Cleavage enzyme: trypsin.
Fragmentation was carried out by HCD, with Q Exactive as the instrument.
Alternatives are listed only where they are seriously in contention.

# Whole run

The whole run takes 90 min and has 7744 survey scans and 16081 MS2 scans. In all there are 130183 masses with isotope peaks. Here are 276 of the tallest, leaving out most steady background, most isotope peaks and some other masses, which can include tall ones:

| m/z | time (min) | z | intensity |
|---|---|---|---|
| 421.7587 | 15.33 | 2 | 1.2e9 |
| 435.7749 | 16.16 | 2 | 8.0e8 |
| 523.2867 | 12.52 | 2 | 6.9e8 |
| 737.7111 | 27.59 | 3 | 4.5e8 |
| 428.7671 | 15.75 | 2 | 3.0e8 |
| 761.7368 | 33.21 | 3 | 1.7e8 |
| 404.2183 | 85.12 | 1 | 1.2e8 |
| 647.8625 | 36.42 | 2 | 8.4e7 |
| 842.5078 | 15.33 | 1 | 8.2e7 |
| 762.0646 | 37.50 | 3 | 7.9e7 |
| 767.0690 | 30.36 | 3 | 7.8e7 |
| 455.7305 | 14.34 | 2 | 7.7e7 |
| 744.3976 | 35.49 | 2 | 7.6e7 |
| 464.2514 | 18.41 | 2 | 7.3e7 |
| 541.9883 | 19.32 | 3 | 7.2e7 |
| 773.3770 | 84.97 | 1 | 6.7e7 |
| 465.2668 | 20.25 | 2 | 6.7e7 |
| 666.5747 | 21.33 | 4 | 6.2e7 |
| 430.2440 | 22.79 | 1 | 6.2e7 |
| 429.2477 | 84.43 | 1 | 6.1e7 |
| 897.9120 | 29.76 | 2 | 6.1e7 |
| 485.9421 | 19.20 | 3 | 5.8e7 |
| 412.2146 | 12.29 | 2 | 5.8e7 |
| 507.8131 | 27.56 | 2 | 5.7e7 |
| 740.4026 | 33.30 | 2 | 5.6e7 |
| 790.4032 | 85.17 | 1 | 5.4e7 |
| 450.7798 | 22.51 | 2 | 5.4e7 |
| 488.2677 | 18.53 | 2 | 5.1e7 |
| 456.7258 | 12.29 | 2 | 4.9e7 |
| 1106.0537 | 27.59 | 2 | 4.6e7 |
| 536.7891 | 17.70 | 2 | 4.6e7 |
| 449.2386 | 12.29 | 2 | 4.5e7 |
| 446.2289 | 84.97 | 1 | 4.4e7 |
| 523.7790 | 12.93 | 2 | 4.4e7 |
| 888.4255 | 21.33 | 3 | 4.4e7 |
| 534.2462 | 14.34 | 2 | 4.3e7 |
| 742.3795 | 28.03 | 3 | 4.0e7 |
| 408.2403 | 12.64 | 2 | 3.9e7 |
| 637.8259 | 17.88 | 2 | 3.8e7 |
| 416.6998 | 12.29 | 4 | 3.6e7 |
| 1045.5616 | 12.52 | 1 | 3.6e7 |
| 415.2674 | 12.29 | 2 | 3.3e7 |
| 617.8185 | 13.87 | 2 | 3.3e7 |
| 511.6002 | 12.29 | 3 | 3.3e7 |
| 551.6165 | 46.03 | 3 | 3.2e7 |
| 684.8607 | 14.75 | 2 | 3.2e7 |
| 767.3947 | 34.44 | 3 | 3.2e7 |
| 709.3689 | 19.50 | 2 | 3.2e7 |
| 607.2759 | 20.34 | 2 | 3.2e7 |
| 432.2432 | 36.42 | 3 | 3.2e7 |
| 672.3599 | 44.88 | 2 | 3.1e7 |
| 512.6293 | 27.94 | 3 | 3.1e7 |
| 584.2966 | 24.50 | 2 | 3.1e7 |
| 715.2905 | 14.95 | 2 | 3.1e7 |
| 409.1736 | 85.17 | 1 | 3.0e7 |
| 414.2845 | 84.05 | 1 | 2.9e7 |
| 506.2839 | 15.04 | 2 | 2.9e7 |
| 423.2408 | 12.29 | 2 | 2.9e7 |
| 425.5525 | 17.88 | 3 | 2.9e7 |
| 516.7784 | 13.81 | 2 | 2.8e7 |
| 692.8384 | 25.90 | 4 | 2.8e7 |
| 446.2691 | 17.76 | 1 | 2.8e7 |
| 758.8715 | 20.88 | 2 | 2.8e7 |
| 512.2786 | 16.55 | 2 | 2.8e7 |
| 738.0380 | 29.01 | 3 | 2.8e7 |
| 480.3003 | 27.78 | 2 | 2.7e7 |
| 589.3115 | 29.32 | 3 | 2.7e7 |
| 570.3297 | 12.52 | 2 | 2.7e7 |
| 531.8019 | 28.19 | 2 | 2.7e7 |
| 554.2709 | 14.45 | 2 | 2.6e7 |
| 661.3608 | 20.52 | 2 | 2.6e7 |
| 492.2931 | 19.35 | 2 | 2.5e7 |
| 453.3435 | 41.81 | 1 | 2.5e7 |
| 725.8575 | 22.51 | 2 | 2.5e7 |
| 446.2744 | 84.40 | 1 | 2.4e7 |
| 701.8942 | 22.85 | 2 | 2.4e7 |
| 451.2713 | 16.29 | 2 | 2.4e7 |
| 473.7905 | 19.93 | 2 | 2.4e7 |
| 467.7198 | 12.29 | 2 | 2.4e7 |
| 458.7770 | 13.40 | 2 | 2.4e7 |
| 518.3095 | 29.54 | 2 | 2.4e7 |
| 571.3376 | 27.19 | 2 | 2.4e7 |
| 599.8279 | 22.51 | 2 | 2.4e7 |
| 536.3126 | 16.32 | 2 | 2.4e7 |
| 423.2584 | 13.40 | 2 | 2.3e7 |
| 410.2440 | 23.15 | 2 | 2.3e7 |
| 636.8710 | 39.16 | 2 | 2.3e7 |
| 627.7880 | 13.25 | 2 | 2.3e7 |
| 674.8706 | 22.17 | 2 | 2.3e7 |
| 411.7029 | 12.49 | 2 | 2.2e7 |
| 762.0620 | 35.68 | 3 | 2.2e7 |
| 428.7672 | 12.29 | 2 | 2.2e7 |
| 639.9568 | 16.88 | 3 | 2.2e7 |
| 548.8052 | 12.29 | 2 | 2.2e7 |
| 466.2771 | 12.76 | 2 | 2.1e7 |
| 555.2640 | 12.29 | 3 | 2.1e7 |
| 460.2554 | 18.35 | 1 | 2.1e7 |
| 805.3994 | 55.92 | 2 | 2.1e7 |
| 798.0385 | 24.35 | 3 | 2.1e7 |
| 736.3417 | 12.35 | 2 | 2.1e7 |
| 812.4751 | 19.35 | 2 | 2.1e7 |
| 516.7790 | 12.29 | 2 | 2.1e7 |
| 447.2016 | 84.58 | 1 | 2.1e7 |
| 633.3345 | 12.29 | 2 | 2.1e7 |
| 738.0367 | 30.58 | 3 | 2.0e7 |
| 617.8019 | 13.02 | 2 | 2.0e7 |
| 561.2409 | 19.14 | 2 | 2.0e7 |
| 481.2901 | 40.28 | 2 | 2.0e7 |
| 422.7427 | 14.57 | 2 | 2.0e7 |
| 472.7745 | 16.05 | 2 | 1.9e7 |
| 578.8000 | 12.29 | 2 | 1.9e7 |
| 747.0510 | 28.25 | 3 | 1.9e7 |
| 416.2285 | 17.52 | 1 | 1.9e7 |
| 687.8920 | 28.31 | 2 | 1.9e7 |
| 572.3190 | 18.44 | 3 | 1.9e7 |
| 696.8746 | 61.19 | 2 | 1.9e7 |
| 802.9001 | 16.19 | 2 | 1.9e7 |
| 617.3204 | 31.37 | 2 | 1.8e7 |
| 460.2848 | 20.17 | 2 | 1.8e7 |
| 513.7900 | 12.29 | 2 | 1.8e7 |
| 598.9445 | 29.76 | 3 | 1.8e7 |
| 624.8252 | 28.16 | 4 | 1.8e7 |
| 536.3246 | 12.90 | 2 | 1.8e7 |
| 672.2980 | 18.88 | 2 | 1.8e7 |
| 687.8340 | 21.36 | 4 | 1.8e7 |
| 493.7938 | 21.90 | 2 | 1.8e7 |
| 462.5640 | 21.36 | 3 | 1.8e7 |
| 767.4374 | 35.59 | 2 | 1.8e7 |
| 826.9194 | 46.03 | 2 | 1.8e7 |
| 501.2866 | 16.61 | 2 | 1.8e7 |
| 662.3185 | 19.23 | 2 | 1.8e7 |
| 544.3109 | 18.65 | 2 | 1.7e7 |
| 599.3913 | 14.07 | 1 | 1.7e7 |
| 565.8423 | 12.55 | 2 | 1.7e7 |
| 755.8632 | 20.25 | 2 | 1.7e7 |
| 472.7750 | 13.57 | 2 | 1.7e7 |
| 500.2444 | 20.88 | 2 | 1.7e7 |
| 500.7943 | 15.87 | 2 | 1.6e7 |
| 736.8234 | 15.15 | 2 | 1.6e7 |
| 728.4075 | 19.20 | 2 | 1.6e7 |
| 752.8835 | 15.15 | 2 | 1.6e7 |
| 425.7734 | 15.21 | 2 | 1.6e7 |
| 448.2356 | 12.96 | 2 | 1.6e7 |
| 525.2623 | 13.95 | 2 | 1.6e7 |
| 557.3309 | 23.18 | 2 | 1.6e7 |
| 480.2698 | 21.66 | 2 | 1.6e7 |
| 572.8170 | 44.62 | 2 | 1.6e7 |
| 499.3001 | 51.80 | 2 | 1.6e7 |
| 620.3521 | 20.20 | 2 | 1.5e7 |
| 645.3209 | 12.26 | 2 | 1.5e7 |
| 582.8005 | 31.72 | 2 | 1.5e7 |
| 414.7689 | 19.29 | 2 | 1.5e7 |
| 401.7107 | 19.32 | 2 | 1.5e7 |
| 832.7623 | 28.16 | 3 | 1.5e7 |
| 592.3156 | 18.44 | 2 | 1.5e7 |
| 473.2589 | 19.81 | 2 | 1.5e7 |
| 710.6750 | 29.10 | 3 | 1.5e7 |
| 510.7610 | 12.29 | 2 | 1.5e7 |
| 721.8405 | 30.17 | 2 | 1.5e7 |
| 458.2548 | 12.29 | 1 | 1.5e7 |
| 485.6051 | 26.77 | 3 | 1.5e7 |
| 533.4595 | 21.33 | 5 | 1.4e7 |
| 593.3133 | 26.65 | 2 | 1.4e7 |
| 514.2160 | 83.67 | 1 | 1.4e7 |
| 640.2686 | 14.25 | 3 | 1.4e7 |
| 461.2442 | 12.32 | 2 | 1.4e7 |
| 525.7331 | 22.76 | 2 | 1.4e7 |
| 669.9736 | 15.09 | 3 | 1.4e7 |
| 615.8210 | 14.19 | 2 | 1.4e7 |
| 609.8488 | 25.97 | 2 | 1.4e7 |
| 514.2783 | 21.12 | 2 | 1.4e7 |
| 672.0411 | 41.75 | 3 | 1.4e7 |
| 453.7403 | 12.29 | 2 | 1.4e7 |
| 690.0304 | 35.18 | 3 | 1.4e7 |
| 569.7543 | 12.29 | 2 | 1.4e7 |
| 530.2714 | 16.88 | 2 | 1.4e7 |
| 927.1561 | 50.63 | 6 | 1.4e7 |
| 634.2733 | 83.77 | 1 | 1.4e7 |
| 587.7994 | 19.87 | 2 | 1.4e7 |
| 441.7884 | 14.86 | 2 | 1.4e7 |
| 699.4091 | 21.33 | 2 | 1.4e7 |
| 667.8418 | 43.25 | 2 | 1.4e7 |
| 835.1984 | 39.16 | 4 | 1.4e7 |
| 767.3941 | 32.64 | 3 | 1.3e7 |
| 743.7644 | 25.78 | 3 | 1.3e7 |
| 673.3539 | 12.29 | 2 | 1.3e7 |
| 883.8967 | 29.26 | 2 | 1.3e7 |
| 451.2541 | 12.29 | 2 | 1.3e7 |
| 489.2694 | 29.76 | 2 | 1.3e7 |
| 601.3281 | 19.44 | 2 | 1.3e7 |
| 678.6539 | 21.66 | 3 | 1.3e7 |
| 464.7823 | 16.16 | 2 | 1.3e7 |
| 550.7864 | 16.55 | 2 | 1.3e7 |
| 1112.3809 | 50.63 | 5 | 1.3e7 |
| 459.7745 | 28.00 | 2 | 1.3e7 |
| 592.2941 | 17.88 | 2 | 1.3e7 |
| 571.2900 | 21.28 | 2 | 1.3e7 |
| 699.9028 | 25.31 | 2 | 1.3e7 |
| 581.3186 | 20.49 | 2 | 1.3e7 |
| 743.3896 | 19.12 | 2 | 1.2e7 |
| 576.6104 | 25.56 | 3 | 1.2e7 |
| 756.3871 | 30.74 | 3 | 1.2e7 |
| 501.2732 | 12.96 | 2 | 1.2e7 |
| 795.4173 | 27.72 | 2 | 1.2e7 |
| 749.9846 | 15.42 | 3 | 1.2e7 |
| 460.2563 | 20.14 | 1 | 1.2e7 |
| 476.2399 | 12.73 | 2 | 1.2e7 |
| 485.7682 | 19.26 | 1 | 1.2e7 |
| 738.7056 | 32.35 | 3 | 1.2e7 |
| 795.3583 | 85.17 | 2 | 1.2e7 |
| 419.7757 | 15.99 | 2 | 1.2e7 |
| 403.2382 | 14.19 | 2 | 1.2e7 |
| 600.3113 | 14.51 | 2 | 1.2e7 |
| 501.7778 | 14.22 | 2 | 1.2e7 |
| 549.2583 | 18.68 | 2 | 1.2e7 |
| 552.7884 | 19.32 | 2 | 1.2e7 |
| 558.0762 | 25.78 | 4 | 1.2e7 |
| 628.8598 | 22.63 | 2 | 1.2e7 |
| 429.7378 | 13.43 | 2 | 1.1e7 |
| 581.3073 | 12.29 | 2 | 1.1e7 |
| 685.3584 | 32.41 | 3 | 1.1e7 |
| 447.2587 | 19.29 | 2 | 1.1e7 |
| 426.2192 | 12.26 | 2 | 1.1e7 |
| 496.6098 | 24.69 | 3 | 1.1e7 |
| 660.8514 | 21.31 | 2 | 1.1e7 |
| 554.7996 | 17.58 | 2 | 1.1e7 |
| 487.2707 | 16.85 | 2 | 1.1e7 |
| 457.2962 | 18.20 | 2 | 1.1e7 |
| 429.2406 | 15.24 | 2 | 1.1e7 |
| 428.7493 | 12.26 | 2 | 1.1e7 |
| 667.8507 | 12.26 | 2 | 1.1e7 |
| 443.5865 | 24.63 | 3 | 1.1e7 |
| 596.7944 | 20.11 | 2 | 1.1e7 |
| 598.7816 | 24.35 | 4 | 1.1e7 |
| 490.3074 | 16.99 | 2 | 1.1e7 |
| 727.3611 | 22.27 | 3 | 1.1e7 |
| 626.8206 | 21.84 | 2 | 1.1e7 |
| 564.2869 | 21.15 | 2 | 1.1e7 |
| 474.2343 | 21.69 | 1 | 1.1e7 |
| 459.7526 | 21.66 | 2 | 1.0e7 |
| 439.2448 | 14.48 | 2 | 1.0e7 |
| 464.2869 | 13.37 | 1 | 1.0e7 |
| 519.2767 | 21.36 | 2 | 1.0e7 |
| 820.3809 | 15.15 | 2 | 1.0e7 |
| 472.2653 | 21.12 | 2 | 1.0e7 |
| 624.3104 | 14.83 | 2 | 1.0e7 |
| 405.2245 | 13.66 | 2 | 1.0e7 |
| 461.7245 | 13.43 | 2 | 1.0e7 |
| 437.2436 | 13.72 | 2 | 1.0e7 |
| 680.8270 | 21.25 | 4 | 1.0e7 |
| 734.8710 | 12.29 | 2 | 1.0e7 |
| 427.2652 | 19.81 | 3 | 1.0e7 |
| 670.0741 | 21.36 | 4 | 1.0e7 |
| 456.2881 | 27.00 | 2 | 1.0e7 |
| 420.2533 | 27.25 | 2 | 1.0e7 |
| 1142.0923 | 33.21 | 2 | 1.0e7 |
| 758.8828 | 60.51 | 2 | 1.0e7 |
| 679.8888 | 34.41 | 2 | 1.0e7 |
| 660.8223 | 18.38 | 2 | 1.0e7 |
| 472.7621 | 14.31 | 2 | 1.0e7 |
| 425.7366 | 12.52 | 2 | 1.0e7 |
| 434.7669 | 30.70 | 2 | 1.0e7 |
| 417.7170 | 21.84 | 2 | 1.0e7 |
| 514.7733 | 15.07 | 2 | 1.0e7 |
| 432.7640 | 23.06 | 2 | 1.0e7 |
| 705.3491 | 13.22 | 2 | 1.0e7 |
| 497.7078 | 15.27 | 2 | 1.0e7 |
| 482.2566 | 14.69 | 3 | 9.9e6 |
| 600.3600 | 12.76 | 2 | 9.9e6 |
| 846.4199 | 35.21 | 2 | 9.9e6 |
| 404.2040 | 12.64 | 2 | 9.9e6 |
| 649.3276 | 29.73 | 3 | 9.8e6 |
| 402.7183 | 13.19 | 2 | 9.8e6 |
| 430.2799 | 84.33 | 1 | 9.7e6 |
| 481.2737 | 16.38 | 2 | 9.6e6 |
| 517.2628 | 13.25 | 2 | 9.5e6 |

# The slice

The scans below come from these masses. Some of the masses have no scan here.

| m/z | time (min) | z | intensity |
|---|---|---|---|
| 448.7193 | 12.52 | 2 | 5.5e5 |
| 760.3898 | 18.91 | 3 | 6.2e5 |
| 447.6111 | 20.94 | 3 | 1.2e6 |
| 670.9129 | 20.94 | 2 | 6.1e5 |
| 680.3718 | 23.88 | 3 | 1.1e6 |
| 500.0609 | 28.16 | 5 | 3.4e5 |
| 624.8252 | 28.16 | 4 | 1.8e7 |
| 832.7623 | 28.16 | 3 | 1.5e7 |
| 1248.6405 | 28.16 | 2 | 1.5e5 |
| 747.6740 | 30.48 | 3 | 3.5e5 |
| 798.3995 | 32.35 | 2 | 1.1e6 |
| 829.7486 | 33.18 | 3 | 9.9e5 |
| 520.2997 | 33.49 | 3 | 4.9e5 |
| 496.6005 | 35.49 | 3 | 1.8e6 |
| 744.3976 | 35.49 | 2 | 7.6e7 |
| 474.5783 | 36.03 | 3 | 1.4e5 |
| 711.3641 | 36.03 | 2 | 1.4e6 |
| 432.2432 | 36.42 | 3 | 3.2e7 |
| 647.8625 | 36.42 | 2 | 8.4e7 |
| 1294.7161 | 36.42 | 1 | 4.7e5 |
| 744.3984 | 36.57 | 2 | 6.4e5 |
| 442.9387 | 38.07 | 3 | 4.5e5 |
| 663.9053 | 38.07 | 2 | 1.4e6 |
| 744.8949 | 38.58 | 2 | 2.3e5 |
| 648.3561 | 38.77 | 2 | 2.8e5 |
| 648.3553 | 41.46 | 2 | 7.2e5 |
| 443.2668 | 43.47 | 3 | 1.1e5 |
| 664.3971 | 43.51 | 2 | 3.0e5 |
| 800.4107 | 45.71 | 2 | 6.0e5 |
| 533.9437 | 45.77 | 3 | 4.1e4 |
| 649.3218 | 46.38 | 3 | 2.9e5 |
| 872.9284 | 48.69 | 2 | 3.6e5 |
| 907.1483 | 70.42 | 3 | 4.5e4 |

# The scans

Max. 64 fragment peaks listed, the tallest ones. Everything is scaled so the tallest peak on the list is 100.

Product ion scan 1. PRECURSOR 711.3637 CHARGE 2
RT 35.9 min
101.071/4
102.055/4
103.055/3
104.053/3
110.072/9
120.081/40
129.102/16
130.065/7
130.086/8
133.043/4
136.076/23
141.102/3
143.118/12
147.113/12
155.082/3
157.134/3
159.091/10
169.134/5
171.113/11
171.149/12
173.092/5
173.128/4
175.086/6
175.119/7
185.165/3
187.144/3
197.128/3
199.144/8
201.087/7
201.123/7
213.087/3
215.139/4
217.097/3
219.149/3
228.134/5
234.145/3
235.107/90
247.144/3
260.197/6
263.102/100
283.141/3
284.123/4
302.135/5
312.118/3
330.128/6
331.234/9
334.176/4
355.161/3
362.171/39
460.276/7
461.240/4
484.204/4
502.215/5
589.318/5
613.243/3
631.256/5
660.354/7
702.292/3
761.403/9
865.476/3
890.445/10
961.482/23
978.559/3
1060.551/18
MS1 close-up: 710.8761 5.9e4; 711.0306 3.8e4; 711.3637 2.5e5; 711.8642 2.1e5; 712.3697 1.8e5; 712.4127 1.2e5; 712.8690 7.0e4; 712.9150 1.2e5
Identified fragments:
mz,ion
147.113,y1
260.197,y2
331.234,y3
460.276,y4
589.318,y5
660.354,y6
761.403,y7
890.445,y8
961.482,y9
1060.551,y10
263.102,b2
362.171,b3
461.240,b4
129.102,y1-18
130.086,y1-17
235.107,a2
334.176,a3
143.118,VA-28 internal
155.082,TA-18 internal
171.113,VA internal
171.149,VV-28 internal
173.092,TA internal
199.144,VV internal
201.087,AE internal
219.149,FV-28 internal
247.144,FV internal
284.123,AET-18 internal
302.135,AET internal
312.118,AEE-18 internal
330.128,AEE internal
102.055,imm E
120.081,imm F
Proposed sequence: DFVVAETAEEALK, probability 99%

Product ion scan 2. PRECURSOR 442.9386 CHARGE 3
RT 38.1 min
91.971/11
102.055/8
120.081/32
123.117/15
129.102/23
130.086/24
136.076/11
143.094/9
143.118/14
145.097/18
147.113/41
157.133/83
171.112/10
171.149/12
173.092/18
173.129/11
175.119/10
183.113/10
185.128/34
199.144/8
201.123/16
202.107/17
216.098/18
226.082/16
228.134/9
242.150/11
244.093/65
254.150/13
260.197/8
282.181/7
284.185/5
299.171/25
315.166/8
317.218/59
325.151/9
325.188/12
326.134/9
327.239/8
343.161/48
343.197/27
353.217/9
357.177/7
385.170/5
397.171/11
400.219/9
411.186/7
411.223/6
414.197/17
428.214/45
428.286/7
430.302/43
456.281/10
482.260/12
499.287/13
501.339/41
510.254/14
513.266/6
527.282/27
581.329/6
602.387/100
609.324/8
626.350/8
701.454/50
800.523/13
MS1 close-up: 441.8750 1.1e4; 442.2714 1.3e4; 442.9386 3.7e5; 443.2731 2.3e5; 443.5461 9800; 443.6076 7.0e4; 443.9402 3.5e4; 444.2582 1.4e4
Identified fragments:
mz,ion
147.113,y1
260.197,y2
317.218,y3
430.302,y4
501.339,y5
602.387,y6
701.454,y7
800.523,y8
185.128,b2
299.171,b3
428.214,b4
527.282,b5
626.350,b6
129.102,y1-18
130.086,y1-17
411.186,b4-17
510.254,b5-17
609.324,b6-17
157.133,a2
400.219,a4
499.287,a5
143.118,LG-28 internal
145.097,TA-28 internal
171.112,LG internal
171.149,VV-28 internal
173.092,TA internal
173.129,VT-28 internal
183.113,VT-18 internal
199.144,VV internal
201.123,VT internal
216.098,NE-28 internal
226.082,NE-18 internal
228.134,LN internal
242.150,ALG internal
244.093,NE internal
325.151,NEV-18 internal
343.161,NEV internal
343.197,TALG internal
357.177,LNE internal
102.055,imm E
Proposed sequence: ALNEVVVTALGIK, probability 99%

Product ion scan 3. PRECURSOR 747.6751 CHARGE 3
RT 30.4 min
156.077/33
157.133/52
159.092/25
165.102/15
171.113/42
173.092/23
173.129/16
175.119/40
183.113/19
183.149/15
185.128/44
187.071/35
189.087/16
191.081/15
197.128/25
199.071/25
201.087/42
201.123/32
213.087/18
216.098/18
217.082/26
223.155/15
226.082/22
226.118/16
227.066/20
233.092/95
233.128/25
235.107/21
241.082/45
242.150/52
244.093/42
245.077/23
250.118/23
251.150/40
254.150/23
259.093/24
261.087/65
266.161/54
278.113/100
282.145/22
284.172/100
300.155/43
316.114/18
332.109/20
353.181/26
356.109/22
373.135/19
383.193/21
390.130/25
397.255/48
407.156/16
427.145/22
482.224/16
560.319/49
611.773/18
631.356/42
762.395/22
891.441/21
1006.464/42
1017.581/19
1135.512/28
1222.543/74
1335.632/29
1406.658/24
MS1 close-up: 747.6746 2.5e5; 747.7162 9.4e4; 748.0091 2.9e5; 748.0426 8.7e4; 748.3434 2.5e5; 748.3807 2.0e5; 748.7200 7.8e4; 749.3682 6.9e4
Identified fragments:
mz,ion
284.172,y2
397.255,y3
560.319,y4
631.356,y5
762.395,y6
891.441,y7
1006.464,y8
1135.512,y9
1222.543,y10
611.773,y10^2
1335.632,y11
1406.658,y12
278.113,b2
407.156,b3
266.161,y2-18
261.087,b2-17
390.130,b3-17
250.118,a2
242.150,GLA internal
282.145,EGL-18 internal
300.155,EGL internal
316.114,EEG internal
332.109,SED internal
373.135,NEE internal
Proposed sequence: YNEEEGLALSEDEMAYLHK, probability 99%

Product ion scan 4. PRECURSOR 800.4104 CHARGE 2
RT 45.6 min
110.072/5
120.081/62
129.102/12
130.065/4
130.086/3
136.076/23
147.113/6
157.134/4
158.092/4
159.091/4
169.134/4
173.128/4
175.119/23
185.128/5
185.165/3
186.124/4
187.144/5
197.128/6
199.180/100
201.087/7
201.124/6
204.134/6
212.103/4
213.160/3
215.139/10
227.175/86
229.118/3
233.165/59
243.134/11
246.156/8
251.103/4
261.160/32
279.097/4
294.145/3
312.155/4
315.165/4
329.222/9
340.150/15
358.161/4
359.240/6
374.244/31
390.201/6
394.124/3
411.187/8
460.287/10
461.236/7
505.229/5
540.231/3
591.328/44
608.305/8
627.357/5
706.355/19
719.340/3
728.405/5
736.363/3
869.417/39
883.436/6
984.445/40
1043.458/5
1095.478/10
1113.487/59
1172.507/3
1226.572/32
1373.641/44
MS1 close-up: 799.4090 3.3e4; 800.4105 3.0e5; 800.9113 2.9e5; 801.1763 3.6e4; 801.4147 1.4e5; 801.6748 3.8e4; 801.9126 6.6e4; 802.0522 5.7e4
Identified fragments:
mz,ion
175.119,y1
246.156,y2
359.240,y3
460.287,y4
591.328,y5
706.355,y6
869.417,y7
984.445,y8
1113.487,y9
1226.572,y10
1373.641,y11
227.175,b2
374.244,b3
158.092,y1-17
1095.478,y9-18
199.180,a2
157.134,LA-28 internal
185.128,LA internal
187.144,TL-28 internal
197.128,TL-18 internal
215.139,TL internal
233.165,IF-28 internal
243.134,LE internal
251.103,DY-28 internal
261.160,IF internal
279.097,DY internal
340.150,LED-18 internal
358.161,LED internal
390.201,FLE internal
394.124,DYD internal
505.229,FLED internal
120.081,imm F
136.076,imm Y
Proposed sequence: IIFLEDYDMTLAR, probability 99%

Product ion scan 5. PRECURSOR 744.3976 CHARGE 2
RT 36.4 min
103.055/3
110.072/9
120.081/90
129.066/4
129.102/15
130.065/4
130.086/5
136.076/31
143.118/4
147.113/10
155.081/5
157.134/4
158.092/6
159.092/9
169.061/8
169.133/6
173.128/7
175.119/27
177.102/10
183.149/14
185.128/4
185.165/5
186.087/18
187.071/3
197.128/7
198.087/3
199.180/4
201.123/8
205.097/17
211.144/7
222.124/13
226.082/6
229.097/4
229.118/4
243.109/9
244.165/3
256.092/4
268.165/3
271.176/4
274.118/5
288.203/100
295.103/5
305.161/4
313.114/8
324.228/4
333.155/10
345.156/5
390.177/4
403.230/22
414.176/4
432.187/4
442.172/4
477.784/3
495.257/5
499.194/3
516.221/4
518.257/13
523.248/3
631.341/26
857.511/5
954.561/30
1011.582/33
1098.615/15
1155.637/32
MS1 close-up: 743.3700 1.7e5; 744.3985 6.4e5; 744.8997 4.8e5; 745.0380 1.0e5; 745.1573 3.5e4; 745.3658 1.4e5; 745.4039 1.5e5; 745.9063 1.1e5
Identified fragments:
mz,ion
175.119,y1
288.203,y2
403.230,y3
518.257,y4
631.341,y5
857.511,y7
954.561,y8
477.784,y8^2
1011.582,y9
1098.615,y10
1155.637,y11
205.097,b2
333.155,b3
390.177,b4
158.092,y1-17
271.176,y2-17
516.221,b6-18
177.102,a2
305.161,a3
155.081,GP internal
183.149,PI-28 internal
186.087,GQ internal
201.123,LD-28 internal
211.144,PI internal
229.118,LD internal
243.109,GQG internal
268.165,GPI internal
324.228,PIL internal
120.081,imm F
Proposed sequence: FGQGSGPILLDDLR, probability 99%

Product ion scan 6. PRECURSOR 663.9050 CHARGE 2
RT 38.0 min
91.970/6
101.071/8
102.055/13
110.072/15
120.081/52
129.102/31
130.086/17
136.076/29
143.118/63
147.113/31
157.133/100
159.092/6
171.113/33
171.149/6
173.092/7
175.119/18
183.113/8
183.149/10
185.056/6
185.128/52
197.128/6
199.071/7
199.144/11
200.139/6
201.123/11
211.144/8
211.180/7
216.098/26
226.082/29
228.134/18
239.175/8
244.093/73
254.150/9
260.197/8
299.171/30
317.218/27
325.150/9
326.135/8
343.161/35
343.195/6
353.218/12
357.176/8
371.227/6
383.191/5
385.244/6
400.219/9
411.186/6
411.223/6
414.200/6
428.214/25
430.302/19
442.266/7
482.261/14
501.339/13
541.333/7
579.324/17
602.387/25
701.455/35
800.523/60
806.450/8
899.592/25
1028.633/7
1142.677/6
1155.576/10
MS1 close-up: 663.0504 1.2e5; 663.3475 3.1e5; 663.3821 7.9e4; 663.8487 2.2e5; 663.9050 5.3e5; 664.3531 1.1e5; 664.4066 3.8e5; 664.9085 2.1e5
Same neutral mass as scan 2, in a different charge state and at about the same time. Recurring here: that scan's y1, y2, y3, y4, y5, y6, y7 and y8.
Identified fragments:
mz,ion
147.113,y1
260.197,y2
317.218,y3
430.302,y4
501.339,y5
602.387,y6
701.455,y7
800.523,y8
899.592,y9
1028.633,y10
1142.677,y11
185.128,b2
299.171,b3
428.214,b4
129.102,y1-18
130.086,y1-17
411.186,b4-17
157.133,a2
400.219,a4
143.118,LG-28 internal
171.113,LG internal
171.149,VV-28 internal
173.092,TA internal
183.113,VT-18 internal
199.144,VV internal
200.139,LN-28 internal
201.123,VT internal
216.098,NE-28 internal
226.082,NE-18 internal
228.134,LN internal
244.093,NE internal
325.150,NEV-18 internal
343.161,NEV internal
343.195,TALG internal
357.176,LNE internal
371.227,VVTA internal
385.244,VTAL internal
102.055,imm E
Proposed sequence: ALNEVVVTALGIK, probability 99%

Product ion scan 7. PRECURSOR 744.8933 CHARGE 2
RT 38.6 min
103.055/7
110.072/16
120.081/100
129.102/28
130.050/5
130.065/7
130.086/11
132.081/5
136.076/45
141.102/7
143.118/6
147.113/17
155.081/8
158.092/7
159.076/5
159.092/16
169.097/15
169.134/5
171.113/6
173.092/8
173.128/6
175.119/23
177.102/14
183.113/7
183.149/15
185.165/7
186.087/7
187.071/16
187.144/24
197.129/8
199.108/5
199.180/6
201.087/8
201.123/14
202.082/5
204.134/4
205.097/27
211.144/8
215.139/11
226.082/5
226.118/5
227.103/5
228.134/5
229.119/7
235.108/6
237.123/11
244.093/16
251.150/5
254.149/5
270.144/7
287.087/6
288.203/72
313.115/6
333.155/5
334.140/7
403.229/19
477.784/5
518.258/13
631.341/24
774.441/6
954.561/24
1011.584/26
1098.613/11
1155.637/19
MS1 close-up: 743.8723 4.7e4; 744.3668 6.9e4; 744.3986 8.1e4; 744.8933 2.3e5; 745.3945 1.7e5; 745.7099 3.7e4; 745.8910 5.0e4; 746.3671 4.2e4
Identified fragments:
mz,ion
175.119,y1
288.203,y2
403.229,y3
518.258,y4
631.341,y5
954.561,y8
477.784,y8^2
1011.584,y9
1098.613,y10
1155.637,y11
205.097,b2
333.155,b3
158.092,y1-17
177.102,a2
155.081,GP internal
183.149,PI-28 internal
186.087,GQ internal
201.123,LD-28 internal
202.082,GSG internal
211.144,PI internal
229.119,LD internal
120.081,imm F
Proposed sequence: FGQGSGPILLDDLR selected as M+1, probability 50%; FGQ[Deamidated]GSGPILLDDLR, probability 35%
Either deamidation, or the instrument picked a heavier isotope.

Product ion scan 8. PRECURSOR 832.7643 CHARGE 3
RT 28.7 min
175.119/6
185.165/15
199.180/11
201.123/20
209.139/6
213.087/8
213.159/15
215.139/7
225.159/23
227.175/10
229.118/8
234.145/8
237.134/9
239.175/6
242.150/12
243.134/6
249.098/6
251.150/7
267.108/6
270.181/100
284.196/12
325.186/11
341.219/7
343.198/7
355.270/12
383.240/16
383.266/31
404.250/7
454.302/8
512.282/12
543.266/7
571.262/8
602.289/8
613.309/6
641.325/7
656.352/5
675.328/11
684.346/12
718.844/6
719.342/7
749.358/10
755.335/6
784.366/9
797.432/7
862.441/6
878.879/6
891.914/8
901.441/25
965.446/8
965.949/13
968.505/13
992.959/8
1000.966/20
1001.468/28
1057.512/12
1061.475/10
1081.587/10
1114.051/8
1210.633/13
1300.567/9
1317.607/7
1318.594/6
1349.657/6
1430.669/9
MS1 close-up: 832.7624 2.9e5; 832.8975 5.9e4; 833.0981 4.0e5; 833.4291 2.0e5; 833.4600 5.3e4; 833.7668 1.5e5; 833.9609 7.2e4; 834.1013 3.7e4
Identified fragments:
mz,ion
383.240,y3
512.282,y4
641.325,y5
901.441,y7
1061.475,y8
1430.669,y11
784.366,y12^2
891.914,y14^2
965.446,y15^2
1000.966,y16^2
1114.051,y18^2
270.181,b3
383.266,b4
1057.512,b18^2
1300.567,y10-17
355.270,a4
755.335,PYEEHV internal
965.949,y15^2 M+1
1001.468,y16^2 M+1
Proposed sequence: GLVLIAFSQHLQQC[Carbamidomethyl]PYEEHVK, probability 99%

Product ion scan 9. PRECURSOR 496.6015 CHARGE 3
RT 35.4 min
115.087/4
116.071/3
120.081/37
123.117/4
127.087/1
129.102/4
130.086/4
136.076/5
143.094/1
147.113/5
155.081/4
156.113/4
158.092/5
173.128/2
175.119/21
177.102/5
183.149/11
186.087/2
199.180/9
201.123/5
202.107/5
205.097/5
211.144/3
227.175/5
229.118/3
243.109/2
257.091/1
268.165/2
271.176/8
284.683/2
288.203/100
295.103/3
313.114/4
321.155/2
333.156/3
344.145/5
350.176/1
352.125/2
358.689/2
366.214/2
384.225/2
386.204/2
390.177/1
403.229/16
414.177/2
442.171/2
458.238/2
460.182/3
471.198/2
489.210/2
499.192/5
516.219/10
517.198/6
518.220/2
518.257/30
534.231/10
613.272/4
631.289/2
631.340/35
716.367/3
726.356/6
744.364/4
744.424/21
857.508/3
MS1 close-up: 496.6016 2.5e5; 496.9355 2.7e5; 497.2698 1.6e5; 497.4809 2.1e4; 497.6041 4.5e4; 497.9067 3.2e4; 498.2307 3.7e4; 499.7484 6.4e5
Same neutral mass as scan 5, in a different charge state. Shared peaks include that scan's b3, b4, y1, y2, y3, y4, y5 and y7.
Identified fragments:
mz,ion
175.119,y1
288.203,y2
403.229,y3
518.257,y4
631.340,y5
744.424,y6
857.508,y7
205.097,b2
333.156,b3
390.177,b4
534.231,b6
631.289,b7
744.364,b8
158.092,y1-17
271.176,y2-17
386.204,y3-17
460.182,b5-17
516.219,b6-18
517.198,b6-17
613.272,b7-18
726.356,b8-18
177.102,a2
716.367,a8
127.087,GP-28 internal
155.081,GP internal
183.149,PI-28 internal
186.087,GQ internal
199.180,IL-28 internal
201.123,LD-28 internal
211.144,PI internal
227.175,IL internal
229.118,LD internal
243.109,GQG internal
268.165,GPI internal
344.145,LDD internal
120.081,imm F
Proposed sequence: FGQGSGPILLDDLR, probability 99%

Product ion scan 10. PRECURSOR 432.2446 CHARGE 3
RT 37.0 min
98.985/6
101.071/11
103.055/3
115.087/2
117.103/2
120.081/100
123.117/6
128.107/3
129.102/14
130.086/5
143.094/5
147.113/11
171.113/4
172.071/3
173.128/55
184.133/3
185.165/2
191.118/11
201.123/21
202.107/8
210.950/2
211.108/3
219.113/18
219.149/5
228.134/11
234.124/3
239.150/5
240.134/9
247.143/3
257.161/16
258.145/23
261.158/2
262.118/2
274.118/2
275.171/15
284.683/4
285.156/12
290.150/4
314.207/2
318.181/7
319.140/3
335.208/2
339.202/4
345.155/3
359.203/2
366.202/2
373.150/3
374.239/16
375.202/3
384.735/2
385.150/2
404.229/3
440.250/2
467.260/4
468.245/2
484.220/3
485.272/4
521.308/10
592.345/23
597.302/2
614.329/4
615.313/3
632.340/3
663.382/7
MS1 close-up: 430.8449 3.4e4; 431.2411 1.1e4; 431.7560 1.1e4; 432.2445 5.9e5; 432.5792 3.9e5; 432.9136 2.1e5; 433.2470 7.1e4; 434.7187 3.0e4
Identified fragments:
mz,ion
147.113,y1
275.171,y2
374.239,y3
521.308,y4
261.158,y4^2
592.345,y5
663.382,y6
201.123,b2
314.207,b3
485.272,b5
632.340,b6
129.102,y1-18
130.086,y1-17
257.161,y2-18
258.145,y2-17
467.260,b5-18
468.245,b5-17
614.329,b6-18
615.313,b6-17
173.128,a2
171.113,LG internal
172.071,GN internal
191.118,FA-28 internal
219.113,FA internal
219.149,FV-28 internal
228.134,VQ internal
234.124,NF-28 internal
247.143,FV internal
262.118,NF internal
285.156,LGN internal
290.150,FAA internal
318.181,AFV internal
319.140,GNF internal
375.202,FVQ internal
101.071,imm Q
120.081,imm F
Proposed sequence: TVLGNFAAFVQK, probability 99%

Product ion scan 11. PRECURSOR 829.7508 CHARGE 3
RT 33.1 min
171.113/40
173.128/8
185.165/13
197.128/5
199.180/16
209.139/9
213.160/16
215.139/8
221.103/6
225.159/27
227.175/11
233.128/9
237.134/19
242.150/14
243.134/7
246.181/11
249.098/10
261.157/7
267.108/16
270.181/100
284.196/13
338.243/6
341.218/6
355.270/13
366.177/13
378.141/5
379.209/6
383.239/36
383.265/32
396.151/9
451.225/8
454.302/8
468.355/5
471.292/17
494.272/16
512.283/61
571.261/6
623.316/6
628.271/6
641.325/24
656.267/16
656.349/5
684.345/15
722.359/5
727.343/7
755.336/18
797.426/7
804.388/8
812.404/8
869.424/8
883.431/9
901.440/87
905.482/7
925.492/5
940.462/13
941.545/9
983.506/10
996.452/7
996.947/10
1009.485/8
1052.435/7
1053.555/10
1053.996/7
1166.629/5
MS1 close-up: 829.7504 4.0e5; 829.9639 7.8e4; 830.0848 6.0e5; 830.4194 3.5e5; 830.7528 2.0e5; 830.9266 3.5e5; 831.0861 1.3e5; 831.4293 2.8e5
Relative to scan 8, this peptide measures about 9.04 Da lighter. Recurring here: that scan's b3, b4, y3, y4, y5 and y7. Shifted by that mass, divided by the ion's charge: scan 8's y8 to 1052.435, y16^2 to 996.452.
Identified fragments:
mz,ion
246.181,y2
383.239,y3
512.283,y4
641.325,y5
804.388,y6
901.440,y7
451.225,y7^2
1052.435,y8
996.452,y16^2
171.113,b2
270.181,b3
383.265,b4
494.272,y4-18
623.316,y5-18
883.431,y7-18
355.270,a4
185.165,LV-28 internal
199.180,LI-28 internal
209.139,HV-28 internal
213.160,LV internal
227.175,LI internal
237.134,HV internal
242.150,LQ internal
249.098,EH-18 internal
267.108,EH internal
366.177,EHV internal
378.141,EEH-18 internal
379.209,QHL internal
396.151,EEH internal
656.267,PYEEH internal
755.336,PYEEHV internal
996.947,y16^2 M+1
Proposed sequence: GLVLIAFSQHLQQC[Trioxidation]PYEEHVK, probability 90%

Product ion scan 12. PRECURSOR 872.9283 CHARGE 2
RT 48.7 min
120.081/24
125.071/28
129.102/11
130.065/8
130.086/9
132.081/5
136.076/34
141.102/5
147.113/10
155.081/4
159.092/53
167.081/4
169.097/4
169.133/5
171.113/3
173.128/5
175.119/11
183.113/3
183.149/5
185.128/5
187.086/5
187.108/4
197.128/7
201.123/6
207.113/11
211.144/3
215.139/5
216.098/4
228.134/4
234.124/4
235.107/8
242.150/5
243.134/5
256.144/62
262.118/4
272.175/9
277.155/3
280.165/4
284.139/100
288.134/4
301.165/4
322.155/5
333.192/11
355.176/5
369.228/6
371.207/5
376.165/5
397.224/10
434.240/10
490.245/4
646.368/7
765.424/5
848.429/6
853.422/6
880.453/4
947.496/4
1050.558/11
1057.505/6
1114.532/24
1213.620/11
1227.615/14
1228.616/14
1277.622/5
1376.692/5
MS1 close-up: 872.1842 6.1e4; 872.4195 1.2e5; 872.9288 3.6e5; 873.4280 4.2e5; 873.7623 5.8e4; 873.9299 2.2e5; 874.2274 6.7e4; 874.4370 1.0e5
Identified fragments:
mz,ion
147.113,y1
333.192,y2
434.240,y3
853.422,y7
1057.505,y9
1114.532,y10
1227.615,y11
235.107,b2
129.102,y1-18
130.086,y1-17
207.113,a2
228.134,IGG internal
262.118,GGF internal
355.176,APW internal
397.224,PWI internal
120.081,imm F
136.076,imm Y
159.092,imm W
1228.616,y11 M+1
Proposed sequence: YAPWIGGFGTNFTWK, probability 99%

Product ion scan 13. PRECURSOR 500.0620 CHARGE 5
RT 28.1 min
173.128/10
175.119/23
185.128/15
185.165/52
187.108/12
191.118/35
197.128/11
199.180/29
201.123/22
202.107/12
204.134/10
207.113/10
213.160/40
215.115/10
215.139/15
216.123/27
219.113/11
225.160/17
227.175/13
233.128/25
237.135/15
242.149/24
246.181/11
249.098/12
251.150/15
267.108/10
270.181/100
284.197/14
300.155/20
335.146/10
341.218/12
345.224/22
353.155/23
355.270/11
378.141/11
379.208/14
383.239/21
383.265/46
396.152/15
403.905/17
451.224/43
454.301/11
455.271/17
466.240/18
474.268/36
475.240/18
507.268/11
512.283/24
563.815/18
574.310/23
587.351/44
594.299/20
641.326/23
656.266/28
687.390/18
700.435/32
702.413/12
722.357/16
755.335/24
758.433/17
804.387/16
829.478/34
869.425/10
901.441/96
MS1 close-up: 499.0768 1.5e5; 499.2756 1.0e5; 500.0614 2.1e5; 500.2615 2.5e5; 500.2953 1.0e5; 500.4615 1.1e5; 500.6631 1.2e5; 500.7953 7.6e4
Same neutral mass as scan 8, in a different charge state. Shared peaks include scan 8's b3, b4, y3, y4, y5 and y7.
Identified fragments:
mz,ion
246.181,y2
383.239,y3
512.283,y4
641.326,y5
804.387,y6
901.441,y7
451.224,y7^2
270.181,b3
383.265,b4
355.270,a4
335.146,SQH-18 internal
353.155,SQH internal
378.141,EEH-18 internal
379.208,QHL internal
396.152,EEH internal
466.240,SQHL internal
507.268,QHLQ internal
656.266,PYEEH internal
755.335,PYEEHV internal
Proposed sequence: GLVLIAFSQHLQQC[Carbamidomethyl]PYEEHVK, probability 90%

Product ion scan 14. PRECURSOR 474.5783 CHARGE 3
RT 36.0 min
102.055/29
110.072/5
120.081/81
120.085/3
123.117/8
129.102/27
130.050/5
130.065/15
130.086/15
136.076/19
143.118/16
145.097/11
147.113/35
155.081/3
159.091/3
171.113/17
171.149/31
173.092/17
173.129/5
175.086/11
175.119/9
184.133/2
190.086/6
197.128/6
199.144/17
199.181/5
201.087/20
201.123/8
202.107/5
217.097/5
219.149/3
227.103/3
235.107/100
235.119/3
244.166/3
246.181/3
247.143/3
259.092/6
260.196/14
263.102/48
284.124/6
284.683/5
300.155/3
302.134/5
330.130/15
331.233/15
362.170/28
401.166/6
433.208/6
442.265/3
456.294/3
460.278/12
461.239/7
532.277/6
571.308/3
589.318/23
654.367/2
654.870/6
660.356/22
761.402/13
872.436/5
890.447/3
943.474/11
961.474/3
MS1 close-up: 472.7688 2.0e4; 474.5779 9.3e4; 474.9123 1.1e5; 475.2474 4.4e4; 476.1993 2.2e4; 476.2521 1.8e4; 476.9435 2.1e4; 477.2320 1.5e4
Same neutral mass as scan 1, in a different charge state and at about the same time. The peaks in common include scan 1's y2, y3, y4, y5, y6, y7, y8 and y9.
Identified fragments:
mz,ion
147.113,y1
260.196,y2
331.233,y3
460.278,y4
589.318,y5
660.356,y6
761.402,y7
890.447,y8
961.474,y9
263.102,b2
362.170,b3
461.239,b4
532.277,b5
129.102,y1-18
130.086,y1-17
442.265,y4-18
571.308,y5-18
872.436,y8-18
943.474,y9-18
235.107,a2
143.118,VA-28 internal
145.097,TA-28 internal
155.081,TA-18 internal
171.113,VA internal
171.149,VV-28 internal
173.092,TA internal
199.144,VV internal
201.087,AE internal
219.149,FV-28 internal
247.143,FV internal
259.092,EE internal
284.124,AET-18 internal
300.155,VAE internal
302.134,AET internal
330.130,AEE internal
401.166,AEEA internal
102.055,imm E
120.081,imm F
Proposed sequence: DFVVAETAEEALK, probability 99%

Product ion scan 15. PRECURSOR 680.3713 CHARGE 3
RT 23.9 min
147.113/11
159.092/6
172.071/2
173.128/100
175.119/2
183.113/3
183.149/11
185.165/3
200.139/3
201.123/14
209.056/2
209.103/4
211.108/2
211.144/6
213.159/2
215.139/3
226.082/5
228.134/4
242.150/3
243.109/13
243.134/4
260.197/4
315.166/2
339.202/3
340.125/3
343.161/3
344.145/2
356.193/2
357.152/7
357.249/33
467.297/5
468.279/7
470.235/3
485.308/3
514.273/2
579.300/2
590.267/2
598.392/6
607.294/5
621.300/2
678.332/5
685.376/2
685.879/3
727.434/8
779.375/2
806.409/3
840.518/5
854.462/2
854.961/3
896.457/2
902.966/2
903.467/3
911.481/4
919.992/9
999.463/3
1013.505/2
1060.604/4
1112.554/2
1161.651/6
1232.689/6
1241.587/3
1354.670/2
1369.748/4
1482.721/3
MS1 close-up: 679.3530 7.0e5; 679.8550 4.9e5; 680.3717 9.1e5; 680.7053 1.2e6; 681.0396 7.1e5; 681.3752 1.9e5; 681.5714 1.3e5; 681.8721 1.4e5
Identified fragments:
mz,ion
147.113,y1
260.197,y2
357.249,y3
485.308,y4
598.392,y5
727.434,y6
840.518,y7
1060.604,y9
1161.651,y10
1232.689,y11
1369.748,y12
685.376,y12^2
919.992,y16^2
201.123,b2
315.166,b3
467.297,y4-18
468.279,y4-17
854.462,y15-17^2
911.481,y16-17^2
183.113,b2-18
173.128,a2
183.149,PI-28 internal
200.139,IN-28 internal
209.103,HA internal
211.144,PI internal
215.139,LE-28 internal
228.134,IN internal
242.150,IQ internal
243.109,NQ internal
243.134,LE internal
339.202,IQP internal
356.193,INQ internal
357.152,NQN internal
470.235,INQN internal
685.879,y12^2 M+1
854.961,y15-17^2 M+1
Proposed sequence: SINQNLHATGYLEIQPIK, probability 99%

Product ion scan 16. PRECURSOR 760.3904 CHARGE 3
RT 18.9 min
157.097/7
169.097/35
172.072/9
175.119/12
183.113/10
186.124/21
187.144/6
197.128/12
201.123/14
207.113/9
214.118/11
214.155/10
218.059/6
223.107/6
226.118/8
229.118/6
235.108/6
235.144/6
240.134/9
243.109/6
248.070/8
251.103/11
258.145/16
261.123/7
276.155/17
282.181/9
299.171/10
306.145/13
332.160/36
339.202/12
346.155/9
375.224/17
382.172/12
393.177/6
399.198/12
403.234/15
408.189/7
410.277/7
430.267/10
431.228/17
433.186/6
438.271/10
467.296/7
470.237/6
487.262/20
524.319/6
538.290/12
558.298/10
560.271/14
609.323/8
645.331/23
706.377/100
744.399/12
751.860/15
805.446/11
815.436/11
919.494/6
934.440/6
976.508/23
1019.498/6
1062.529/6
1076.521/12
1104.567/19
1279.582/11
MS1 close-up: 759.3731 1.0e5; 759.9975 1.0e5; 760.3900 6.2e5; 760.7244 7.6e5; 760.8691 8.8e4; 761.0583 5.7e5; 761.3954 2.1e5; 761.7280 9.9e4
Identified fragments:
mz,ion
276.155,y2
375.224,y3
538.290,y4
609.323,y5
706.377,y6
805.446,y7
919.494,y8
976.508,y9
1104.567,y11
306.145,b3
393.177,b4
1019.498,b10
1076.521,b11
258.145,y2-18
214.118,GVG internal
243.109,AGN internal
282.181,PAL internal
332.160,PAY internal
339.202,PALG internal
346.155,C[Carbamidomethyl]GK internal
410.277,KPAL internal
431.228,VPAY internal
433.186,SC[Carbamidomethyl]GK internal
438.271,PALGV internal
560.271,PAYVE internal
Proposed sequence: AAYSC[Carbamidomethyl]GKPALGVGAGNVPAYVEK, probability 99%

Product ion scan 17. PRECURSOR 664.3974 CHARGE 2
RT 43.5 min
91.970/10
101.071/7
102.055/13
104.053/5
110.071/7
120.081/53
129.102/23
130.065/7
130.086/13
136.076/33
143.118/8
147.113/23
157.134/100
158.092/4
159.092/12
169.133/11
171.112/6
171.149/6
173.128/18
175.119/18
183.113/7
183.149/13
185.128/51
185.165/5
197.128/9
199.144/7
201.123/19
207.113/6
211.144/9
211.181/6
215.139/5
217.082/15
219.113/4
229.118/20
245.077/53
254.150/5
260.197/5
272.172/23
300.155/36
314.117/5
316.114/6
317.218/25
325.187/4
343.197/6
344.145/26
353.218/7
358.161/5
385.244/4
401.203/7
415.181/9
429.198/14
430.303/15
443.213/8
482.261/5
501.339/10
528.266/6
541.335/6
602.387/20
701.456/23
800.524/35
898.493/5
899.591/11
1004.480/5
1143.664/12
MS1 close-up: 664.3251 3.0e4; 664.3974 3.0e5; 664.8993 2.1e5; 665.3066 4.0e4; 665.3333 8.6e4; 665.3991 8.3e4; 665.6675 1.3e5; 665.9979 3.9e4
Compared with scan 6, the neutral mass is about 0.98 Da heavier. Shared peaks include that scan's y2, y3, y4, y5, y6, y7, y8 and y9. Shifted by that mass: that scan's b3 to 300.155, b4 to 429.198, y11 to 1143.664.
Identified fragments:
mz,ion
147.113,y1
260.197,y2
317.218,y3
430.303,y4
501.339,y5
602.387,y6
701.456,y7
800.524,y8
899.591,y9
1143.664,y11
185.128,b2
300.155,b3
429.198,b4
528.266,b5
898.493,b9
129.102,y1-18
130.086,y1-17
157.134,a2
401.203,a4
143.118,LG-28 internal
171.112,LG internal
171.149,VV-28 internal
173.128,VT-28 internal
183.113,VT-18 internal
199.144,VV internal
201.123,VT internal
217.082,N[Deamidated]E-28 internal
229.118,LN[Deamidated] internal
245.077,N[Deamidated]E internal
343.197,TALG internal
344.145,N[Deamidated]EV internal
358.161,LN[Deamidated]E internal
385.244,VTAL internal
443.213,N[Deamidated]EVV internal
102.055,imm E
Proposed sequence: ALN[Deamidated]EVVVTALGIK, probability 99%

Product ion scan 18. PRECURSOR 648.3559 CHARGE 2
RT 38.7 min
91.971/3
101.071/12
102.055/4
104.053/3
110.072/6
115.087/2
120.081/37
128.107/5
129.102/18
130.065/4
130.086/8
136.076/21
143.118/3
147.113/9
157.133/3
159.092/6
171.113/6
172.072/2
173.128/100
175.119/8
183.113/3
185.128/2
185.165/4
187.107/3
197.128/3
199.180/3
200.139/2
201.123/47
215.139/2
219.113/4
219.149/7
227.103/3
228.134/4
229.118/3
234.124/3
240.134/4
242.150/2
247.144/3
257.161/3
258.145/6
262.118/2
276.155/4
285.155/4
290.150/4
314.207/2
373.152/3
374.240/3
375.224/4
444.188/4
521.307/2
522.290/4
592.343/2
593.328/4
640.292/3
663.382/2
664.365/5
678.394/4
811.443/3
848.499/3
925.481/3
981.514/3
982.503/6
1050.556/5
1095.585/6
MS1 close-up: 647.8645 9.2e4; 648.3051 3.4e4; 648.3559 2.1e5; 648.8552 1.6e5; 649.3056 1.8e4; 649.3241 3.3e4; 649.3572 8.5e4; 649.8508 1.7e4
Compared with scan 10, the neutral mass is about 0.99 Da heavier. The peaks in common include scan 10's b2, b3 and y1. Shifted by that mass: scan 10's y2 to 276.155, y3 to 375.224, y4 to 522.290, y5 to 593.328, y6 to 664.365.
Identified fragments:
mz,ion
147.113,y1
276.155,y2
375.224,y3
522.290,y4
593.328,y5
664.365,y6
925.481,y8
982.503,y9
1095.585,y10
201.123,b2
314.207,b3
129.102,y1-18
130.086,y1-17
258.145,y2-18
183.113,b2-18
173.128,a2
143.118,LG-28 internal
171.113,LG internal
172.072,GN internal
219.113,FA internal
219.149,FV-28 internal
229.118,VQ[Deamidated] internal
234.124,NF-28 internal
247.144,FV internal
262.118,NF internal
285.155,LGN internal
290.150,FAA internal
120.081,imm F
Proposed sequence: TVLGNFAAFVQ[Deamidated]K, probability 95%

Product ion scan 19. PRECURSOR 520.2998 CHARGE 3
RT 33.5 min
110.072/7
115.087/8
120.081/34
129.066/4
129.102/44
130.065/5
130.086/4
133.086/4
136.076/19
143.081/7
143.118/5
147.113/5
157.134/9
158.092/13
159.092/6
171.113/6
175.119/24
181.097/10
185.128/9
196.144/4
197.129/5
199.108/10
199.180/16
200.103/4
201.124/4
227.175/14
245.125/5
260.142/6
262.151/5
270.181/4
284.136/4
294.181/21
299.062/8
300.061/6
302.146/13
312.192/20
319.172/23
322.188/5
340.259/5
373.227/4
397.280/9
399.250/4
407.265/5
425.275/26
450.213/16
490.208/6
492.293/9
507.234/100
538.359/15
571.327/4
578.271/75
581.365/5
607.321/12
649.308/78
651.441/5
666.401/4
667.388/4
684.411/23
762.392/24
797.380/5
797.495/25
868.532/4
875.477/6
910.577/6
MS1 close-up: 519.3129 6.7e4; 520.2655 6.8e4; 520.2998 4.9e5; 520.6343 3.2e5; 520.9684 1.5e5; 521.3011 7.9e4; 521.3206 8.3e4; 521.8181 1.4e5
Identified fragments:
mz,ion
175.119,y1
262.151,y2
319.172,y3
450.213,y4
507.234,y5
578.271,y6
649.308,y7
762.392,y8
875.477,y9
260.142,b2
571.327,b5
684.411,b6
797.495,b7
399.250,b7^2
910.577,b8
158.092,y1-17
245.125,y2-17
302.146,y3-17
490.208,y5-17
666.401,b6-18
667.388,b6-17
115.087,AA-28 internal
129.066,AG internal
143.081,AA internal
157.134,LA-28 internal
171.113,PT-28 internal
181.097,PT-18 internal
185.128,LA internal
199.108,PT internal
199.180,LL-28 internal
200.103,AAG internal
227.175,LL internal
294.181,PTL-18 internal
312.192,PTL internal
340.259,LLL internal
425.275,PTLL internal
538.359,PTLLL internal
651.441,PTLLLL internal
Proposed sequence: MKPTLLLLAAGMGSR, probability 95%

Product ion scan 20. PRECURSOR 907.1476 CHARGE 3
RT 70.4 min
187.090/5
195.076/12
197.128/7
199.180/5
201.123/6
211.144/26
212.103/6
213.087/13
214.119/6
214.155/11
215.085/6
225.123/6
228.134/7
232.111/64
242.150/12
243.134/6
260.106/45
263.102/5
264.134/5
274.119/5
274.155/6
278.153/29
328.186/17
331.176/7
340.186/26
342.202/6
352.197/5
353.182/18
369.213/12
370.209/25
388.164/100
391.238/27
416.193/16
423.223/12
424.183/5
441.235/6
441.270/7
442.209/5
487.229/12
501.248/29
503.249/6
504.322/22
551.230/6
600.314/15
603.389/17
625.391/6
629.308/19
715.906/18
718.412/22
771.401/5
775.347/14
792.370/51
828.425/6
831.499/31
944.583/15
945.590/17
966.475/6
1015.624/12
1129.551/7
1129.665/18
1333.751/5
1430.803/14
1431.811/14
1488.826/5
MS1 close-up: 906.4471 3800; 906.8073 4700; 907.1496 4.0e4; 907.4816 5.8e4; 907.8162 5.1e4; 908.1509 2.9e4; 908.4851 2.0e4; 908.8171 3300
Identified fragments:
mz,ion
278.153,y2
391.238,y3
504.322,y4
603.389,y5
718.412,y6
831.499,y7
944.583,y8
1015.624,y9
1129.665,y10
1333.751,y12
1430.803,y13
715.906,y13^2
260.106,b2
388.164,b3
501.248,b4
629.308,b5
792.370,b6
775.347,b6-17
232.111,a2
211.144,PI internal
212.103,GPG internal
214.155,QI-28 internal
225.123,IE-18 internal
228.134,VQ internal
242.150,QI internal
243.134,IE internal
328.186,IDV internal
340.186,PIE internal
342.202,LID internal
370.209,QIQ internal
416.193,PGFN internal
441.235,PIET internal
441.270,LIDV internal
487.229,PGFNA internal
503.249,YPIE internal
600.314,PGFNAL internal
945.590,y8 M+1
1431.811,y13 M+1
Proposed sequence: C[Carbamidomethyl]VQIQYPIETGPGFNALIDVLLMK, probability 99%

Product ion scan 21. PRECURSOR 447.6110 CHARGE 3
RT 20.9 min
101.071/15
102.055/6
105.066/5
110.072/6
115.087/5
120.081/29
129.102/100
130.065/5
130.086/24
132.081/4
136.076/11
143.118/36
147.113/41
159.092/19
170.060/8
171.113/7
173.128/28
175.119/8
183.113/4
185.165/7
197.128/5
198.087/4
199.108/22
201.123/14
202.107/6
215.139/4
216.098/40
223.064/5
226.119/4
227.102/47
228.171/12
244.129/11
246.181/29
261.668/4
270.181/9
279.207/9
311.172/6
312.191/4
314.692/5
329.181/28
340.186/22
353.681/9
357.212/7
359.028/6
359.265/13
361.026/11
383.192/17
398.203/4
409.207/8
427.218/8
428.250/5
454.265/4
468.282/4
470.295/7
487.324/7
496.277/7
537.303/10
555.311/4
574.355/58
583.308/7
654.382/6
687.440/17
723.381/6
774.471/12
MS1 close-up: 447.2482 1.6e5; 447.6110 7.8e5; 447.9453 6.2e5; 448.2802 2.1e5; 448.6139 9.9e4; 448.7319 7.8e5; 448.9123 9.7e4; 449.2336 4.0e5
Identified fragments:
mz,ion
147.113,y1
246.181,y2
359.265,y3
487.324,y4
574.355,y5
687.440,y6
774.471,y7
228.171,b2
454.265,b4
654.382,b6
129.102,y1-18
130.086,y1-17
470.295,y4-17
311.172,LSQ-18 internal
329.181,LSQ internal
340.186,PEL internal
427.218,PELS internal
428.250,SQIV internal
468.282,KPEL internal
101.071,imm Q
102.055,imm E
Proposed sequence: VKPELSLSQIVK, probability 99%

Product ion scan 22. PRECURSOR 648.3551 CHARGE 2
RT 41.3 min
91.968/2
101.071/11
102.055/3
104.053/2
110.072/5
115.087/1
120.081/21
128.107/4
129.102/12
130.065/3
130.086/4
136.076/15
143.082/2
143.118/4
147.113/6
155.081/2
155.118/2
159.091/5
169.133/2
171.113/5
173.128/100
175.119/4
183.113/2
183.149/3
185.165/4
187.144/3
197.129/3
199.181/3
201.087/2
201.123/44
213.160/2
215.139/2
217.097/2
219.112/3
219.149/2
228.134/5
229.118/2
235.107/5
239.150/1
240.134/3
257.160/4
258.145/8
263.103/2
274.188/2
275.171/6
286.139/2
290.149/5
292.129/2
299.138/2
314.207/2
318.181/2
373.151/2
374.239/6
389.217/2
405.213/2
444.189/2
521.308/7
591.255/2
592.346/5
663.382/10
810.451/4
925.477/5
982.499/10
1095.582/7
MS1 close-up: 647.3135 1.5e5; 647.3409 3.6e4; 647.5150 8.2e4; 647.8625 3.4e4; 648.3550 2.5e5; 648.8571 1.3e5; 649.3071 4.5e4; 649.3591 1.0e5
Same precursor as scan 18, but 3 min later. A modification may sit on another residue here, which would move the fragments between the two sites. Recurring here: that scan's b2, b3, y1, y8, y9 and y10.
Identified fragments:
mz,ion
147.113,y1
275.171,y2
374.239,y3
521.308,y4
592.346,y5
663.382,y6
810.451,y7
925.477,y8
982.499,y9
1095.582,y10
201.123,b2
314.207,b3
129.102,y1-18
130.086,y1-17
257.160,y2-18
258.145,y2-17
183.113,b2-18
173.128,a2
115.087,AA-28 internal
143.082,AA internal
143.118,LG-28 internal
171.113,LG internal
185.165,VL-28 internal
213.160,VL internal
219.112,FA internal
228.134,VQ internal
235.107,N[Deamidated]F-28 internal
263.103,N[Deamidated]F internal
286.139,LGN[Deamidated] internal
290.149,FAA internal
318.181,AFV internal
389.217,AAFV internal
101.071,imm Q
120.081,imm F
Proposed sequence: TVLGN[Deamidated]FAAFVQK, probability 99%

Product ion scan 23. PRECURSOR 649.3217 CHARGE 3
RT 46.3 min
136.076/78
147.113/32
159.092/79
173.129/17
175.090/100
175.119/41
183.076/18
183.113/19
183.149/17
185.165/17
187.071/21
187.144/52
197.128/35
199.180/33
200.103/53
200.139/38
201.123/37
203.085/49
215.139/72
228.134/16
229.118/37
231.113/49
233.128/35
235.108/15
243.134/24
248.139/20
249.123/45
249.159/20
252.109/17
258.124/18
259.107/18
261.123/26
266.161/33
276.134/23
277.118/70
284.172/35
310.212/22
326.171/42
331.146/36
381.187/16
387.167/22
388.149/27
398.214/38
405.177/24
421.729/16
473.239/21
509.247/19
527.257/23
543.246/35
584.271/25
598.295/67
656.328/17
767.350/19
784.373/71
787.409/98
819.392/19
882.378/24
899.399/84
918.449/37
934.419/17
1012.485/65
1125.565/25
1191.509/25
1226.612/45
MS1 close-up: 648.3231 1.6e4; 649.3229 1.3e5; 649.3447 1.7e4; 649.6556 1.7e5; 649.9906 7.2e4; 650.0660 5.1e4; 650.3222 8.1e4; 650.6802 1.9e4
Identified fragments:
mz,ion
147.113,y1
284.172,y2
398.214,y3
527.257,y4
598.295,y5
784.373,y6
899.399,y7
1012.485,y8
1125.565,y9
1226.612,y10
203.085,b2
331.146,b3
266.161,y2-18
381.187,y3-17
509.247,y4-18
767.350,y6-17
882.378,y7-17
175.090,a2
387.167,WAE internal
405.177,QFE internal
159.092,imm W
Proposed sequence: MAQFELTLLDWAENHK, probability 99%

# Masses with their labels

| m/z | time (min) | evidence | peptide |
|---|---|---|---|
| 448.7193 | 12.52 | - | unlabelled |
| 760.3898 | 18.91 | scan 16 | AAYSC[Carbamidomethyl]GKPALGVGAGNVPAYVEK |
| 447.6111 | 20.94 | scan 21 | VKPELSLSQIVK |
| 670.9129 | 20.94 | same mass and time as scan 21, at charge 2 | VKPELSLSQIVK |
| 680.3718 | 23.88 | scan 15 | SINQNLHATGYLEIQPIK |
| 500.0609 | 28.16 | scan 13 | GLVLIAFSQHLQQC[Carbamidomethyl]PYEEHVK |
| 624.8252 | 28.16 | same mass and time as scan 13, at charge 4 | GLVLIAFSQHLQQC[Carbamidomethyl]PYEEHVK |
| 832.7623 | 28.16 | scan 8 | GLVLIAFSQHLQQC[Carbamidomethyl]PYEEHVK |
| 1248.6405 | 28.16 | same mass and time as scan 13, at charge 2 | GLVLIAFSQHLQQC[Carbamidomethyl]PYEEHVK |
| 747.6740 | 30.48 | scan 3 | YNEEEGLALSEDEMAYLHK |
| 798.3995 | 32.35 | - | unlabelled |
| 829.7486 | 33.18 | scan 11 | GLVLIAFSQHLQQC[Trioxidation]PYEEHVK |
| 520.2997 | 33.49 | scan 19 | MKPTLLLLAAGMGSR |
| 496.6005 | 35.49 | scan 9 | FGQGSGPILLDDLR |
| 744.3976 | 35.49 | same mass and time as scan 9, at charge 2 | FGQGSGPILLDDLR |
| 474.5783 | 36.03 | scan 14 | DFVVAETAEEALK |
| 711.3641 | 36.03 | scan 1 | DFVVAETAEEALK |
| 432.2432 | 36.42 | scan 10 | TVLGNFAAFVQK |
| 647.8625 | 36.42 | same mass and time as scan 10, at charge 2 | TVLGNFAAFVQK |
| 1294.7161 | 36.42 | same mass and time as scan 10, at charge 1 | TVLGNFAAFVQK |
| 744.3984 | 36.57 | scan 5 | FGQGSGPILLDDLR |
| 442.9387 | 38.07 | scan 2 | ALNEVVVTALGIK |
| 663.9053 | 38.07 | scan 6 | ALNEVVVTALGIK |
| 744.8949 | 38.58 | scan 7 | FGQGSGPILLDDLR selected as M+1 (uncertain) |
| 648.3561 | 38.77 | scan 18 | TVLGNFAAFVQ[Deamidated]K |
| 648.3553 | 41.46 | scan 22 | TVLGN[Deamidated]FAAFVQK |
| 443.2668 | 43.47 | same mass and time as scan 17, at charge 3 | ALN[Deamidated]EVVVTALGIK |
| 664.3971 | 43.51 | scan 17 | ALN[Deamidated]EVVVTALGIK |
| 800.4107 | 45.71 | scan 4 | IIFLEDYDMTLAR |
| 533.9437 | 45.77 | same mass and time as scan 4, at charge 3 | IIFLEDYDMTLAR |
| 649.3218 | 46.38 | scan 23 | MAQFELTLLDWAENHK |
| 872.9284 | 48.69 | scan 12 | YAPWIGGFGTNFTWK |
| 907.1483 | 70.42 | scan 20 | C[Carbamidomethyl]VQIQYPIETGPGFNALIDVLLMK |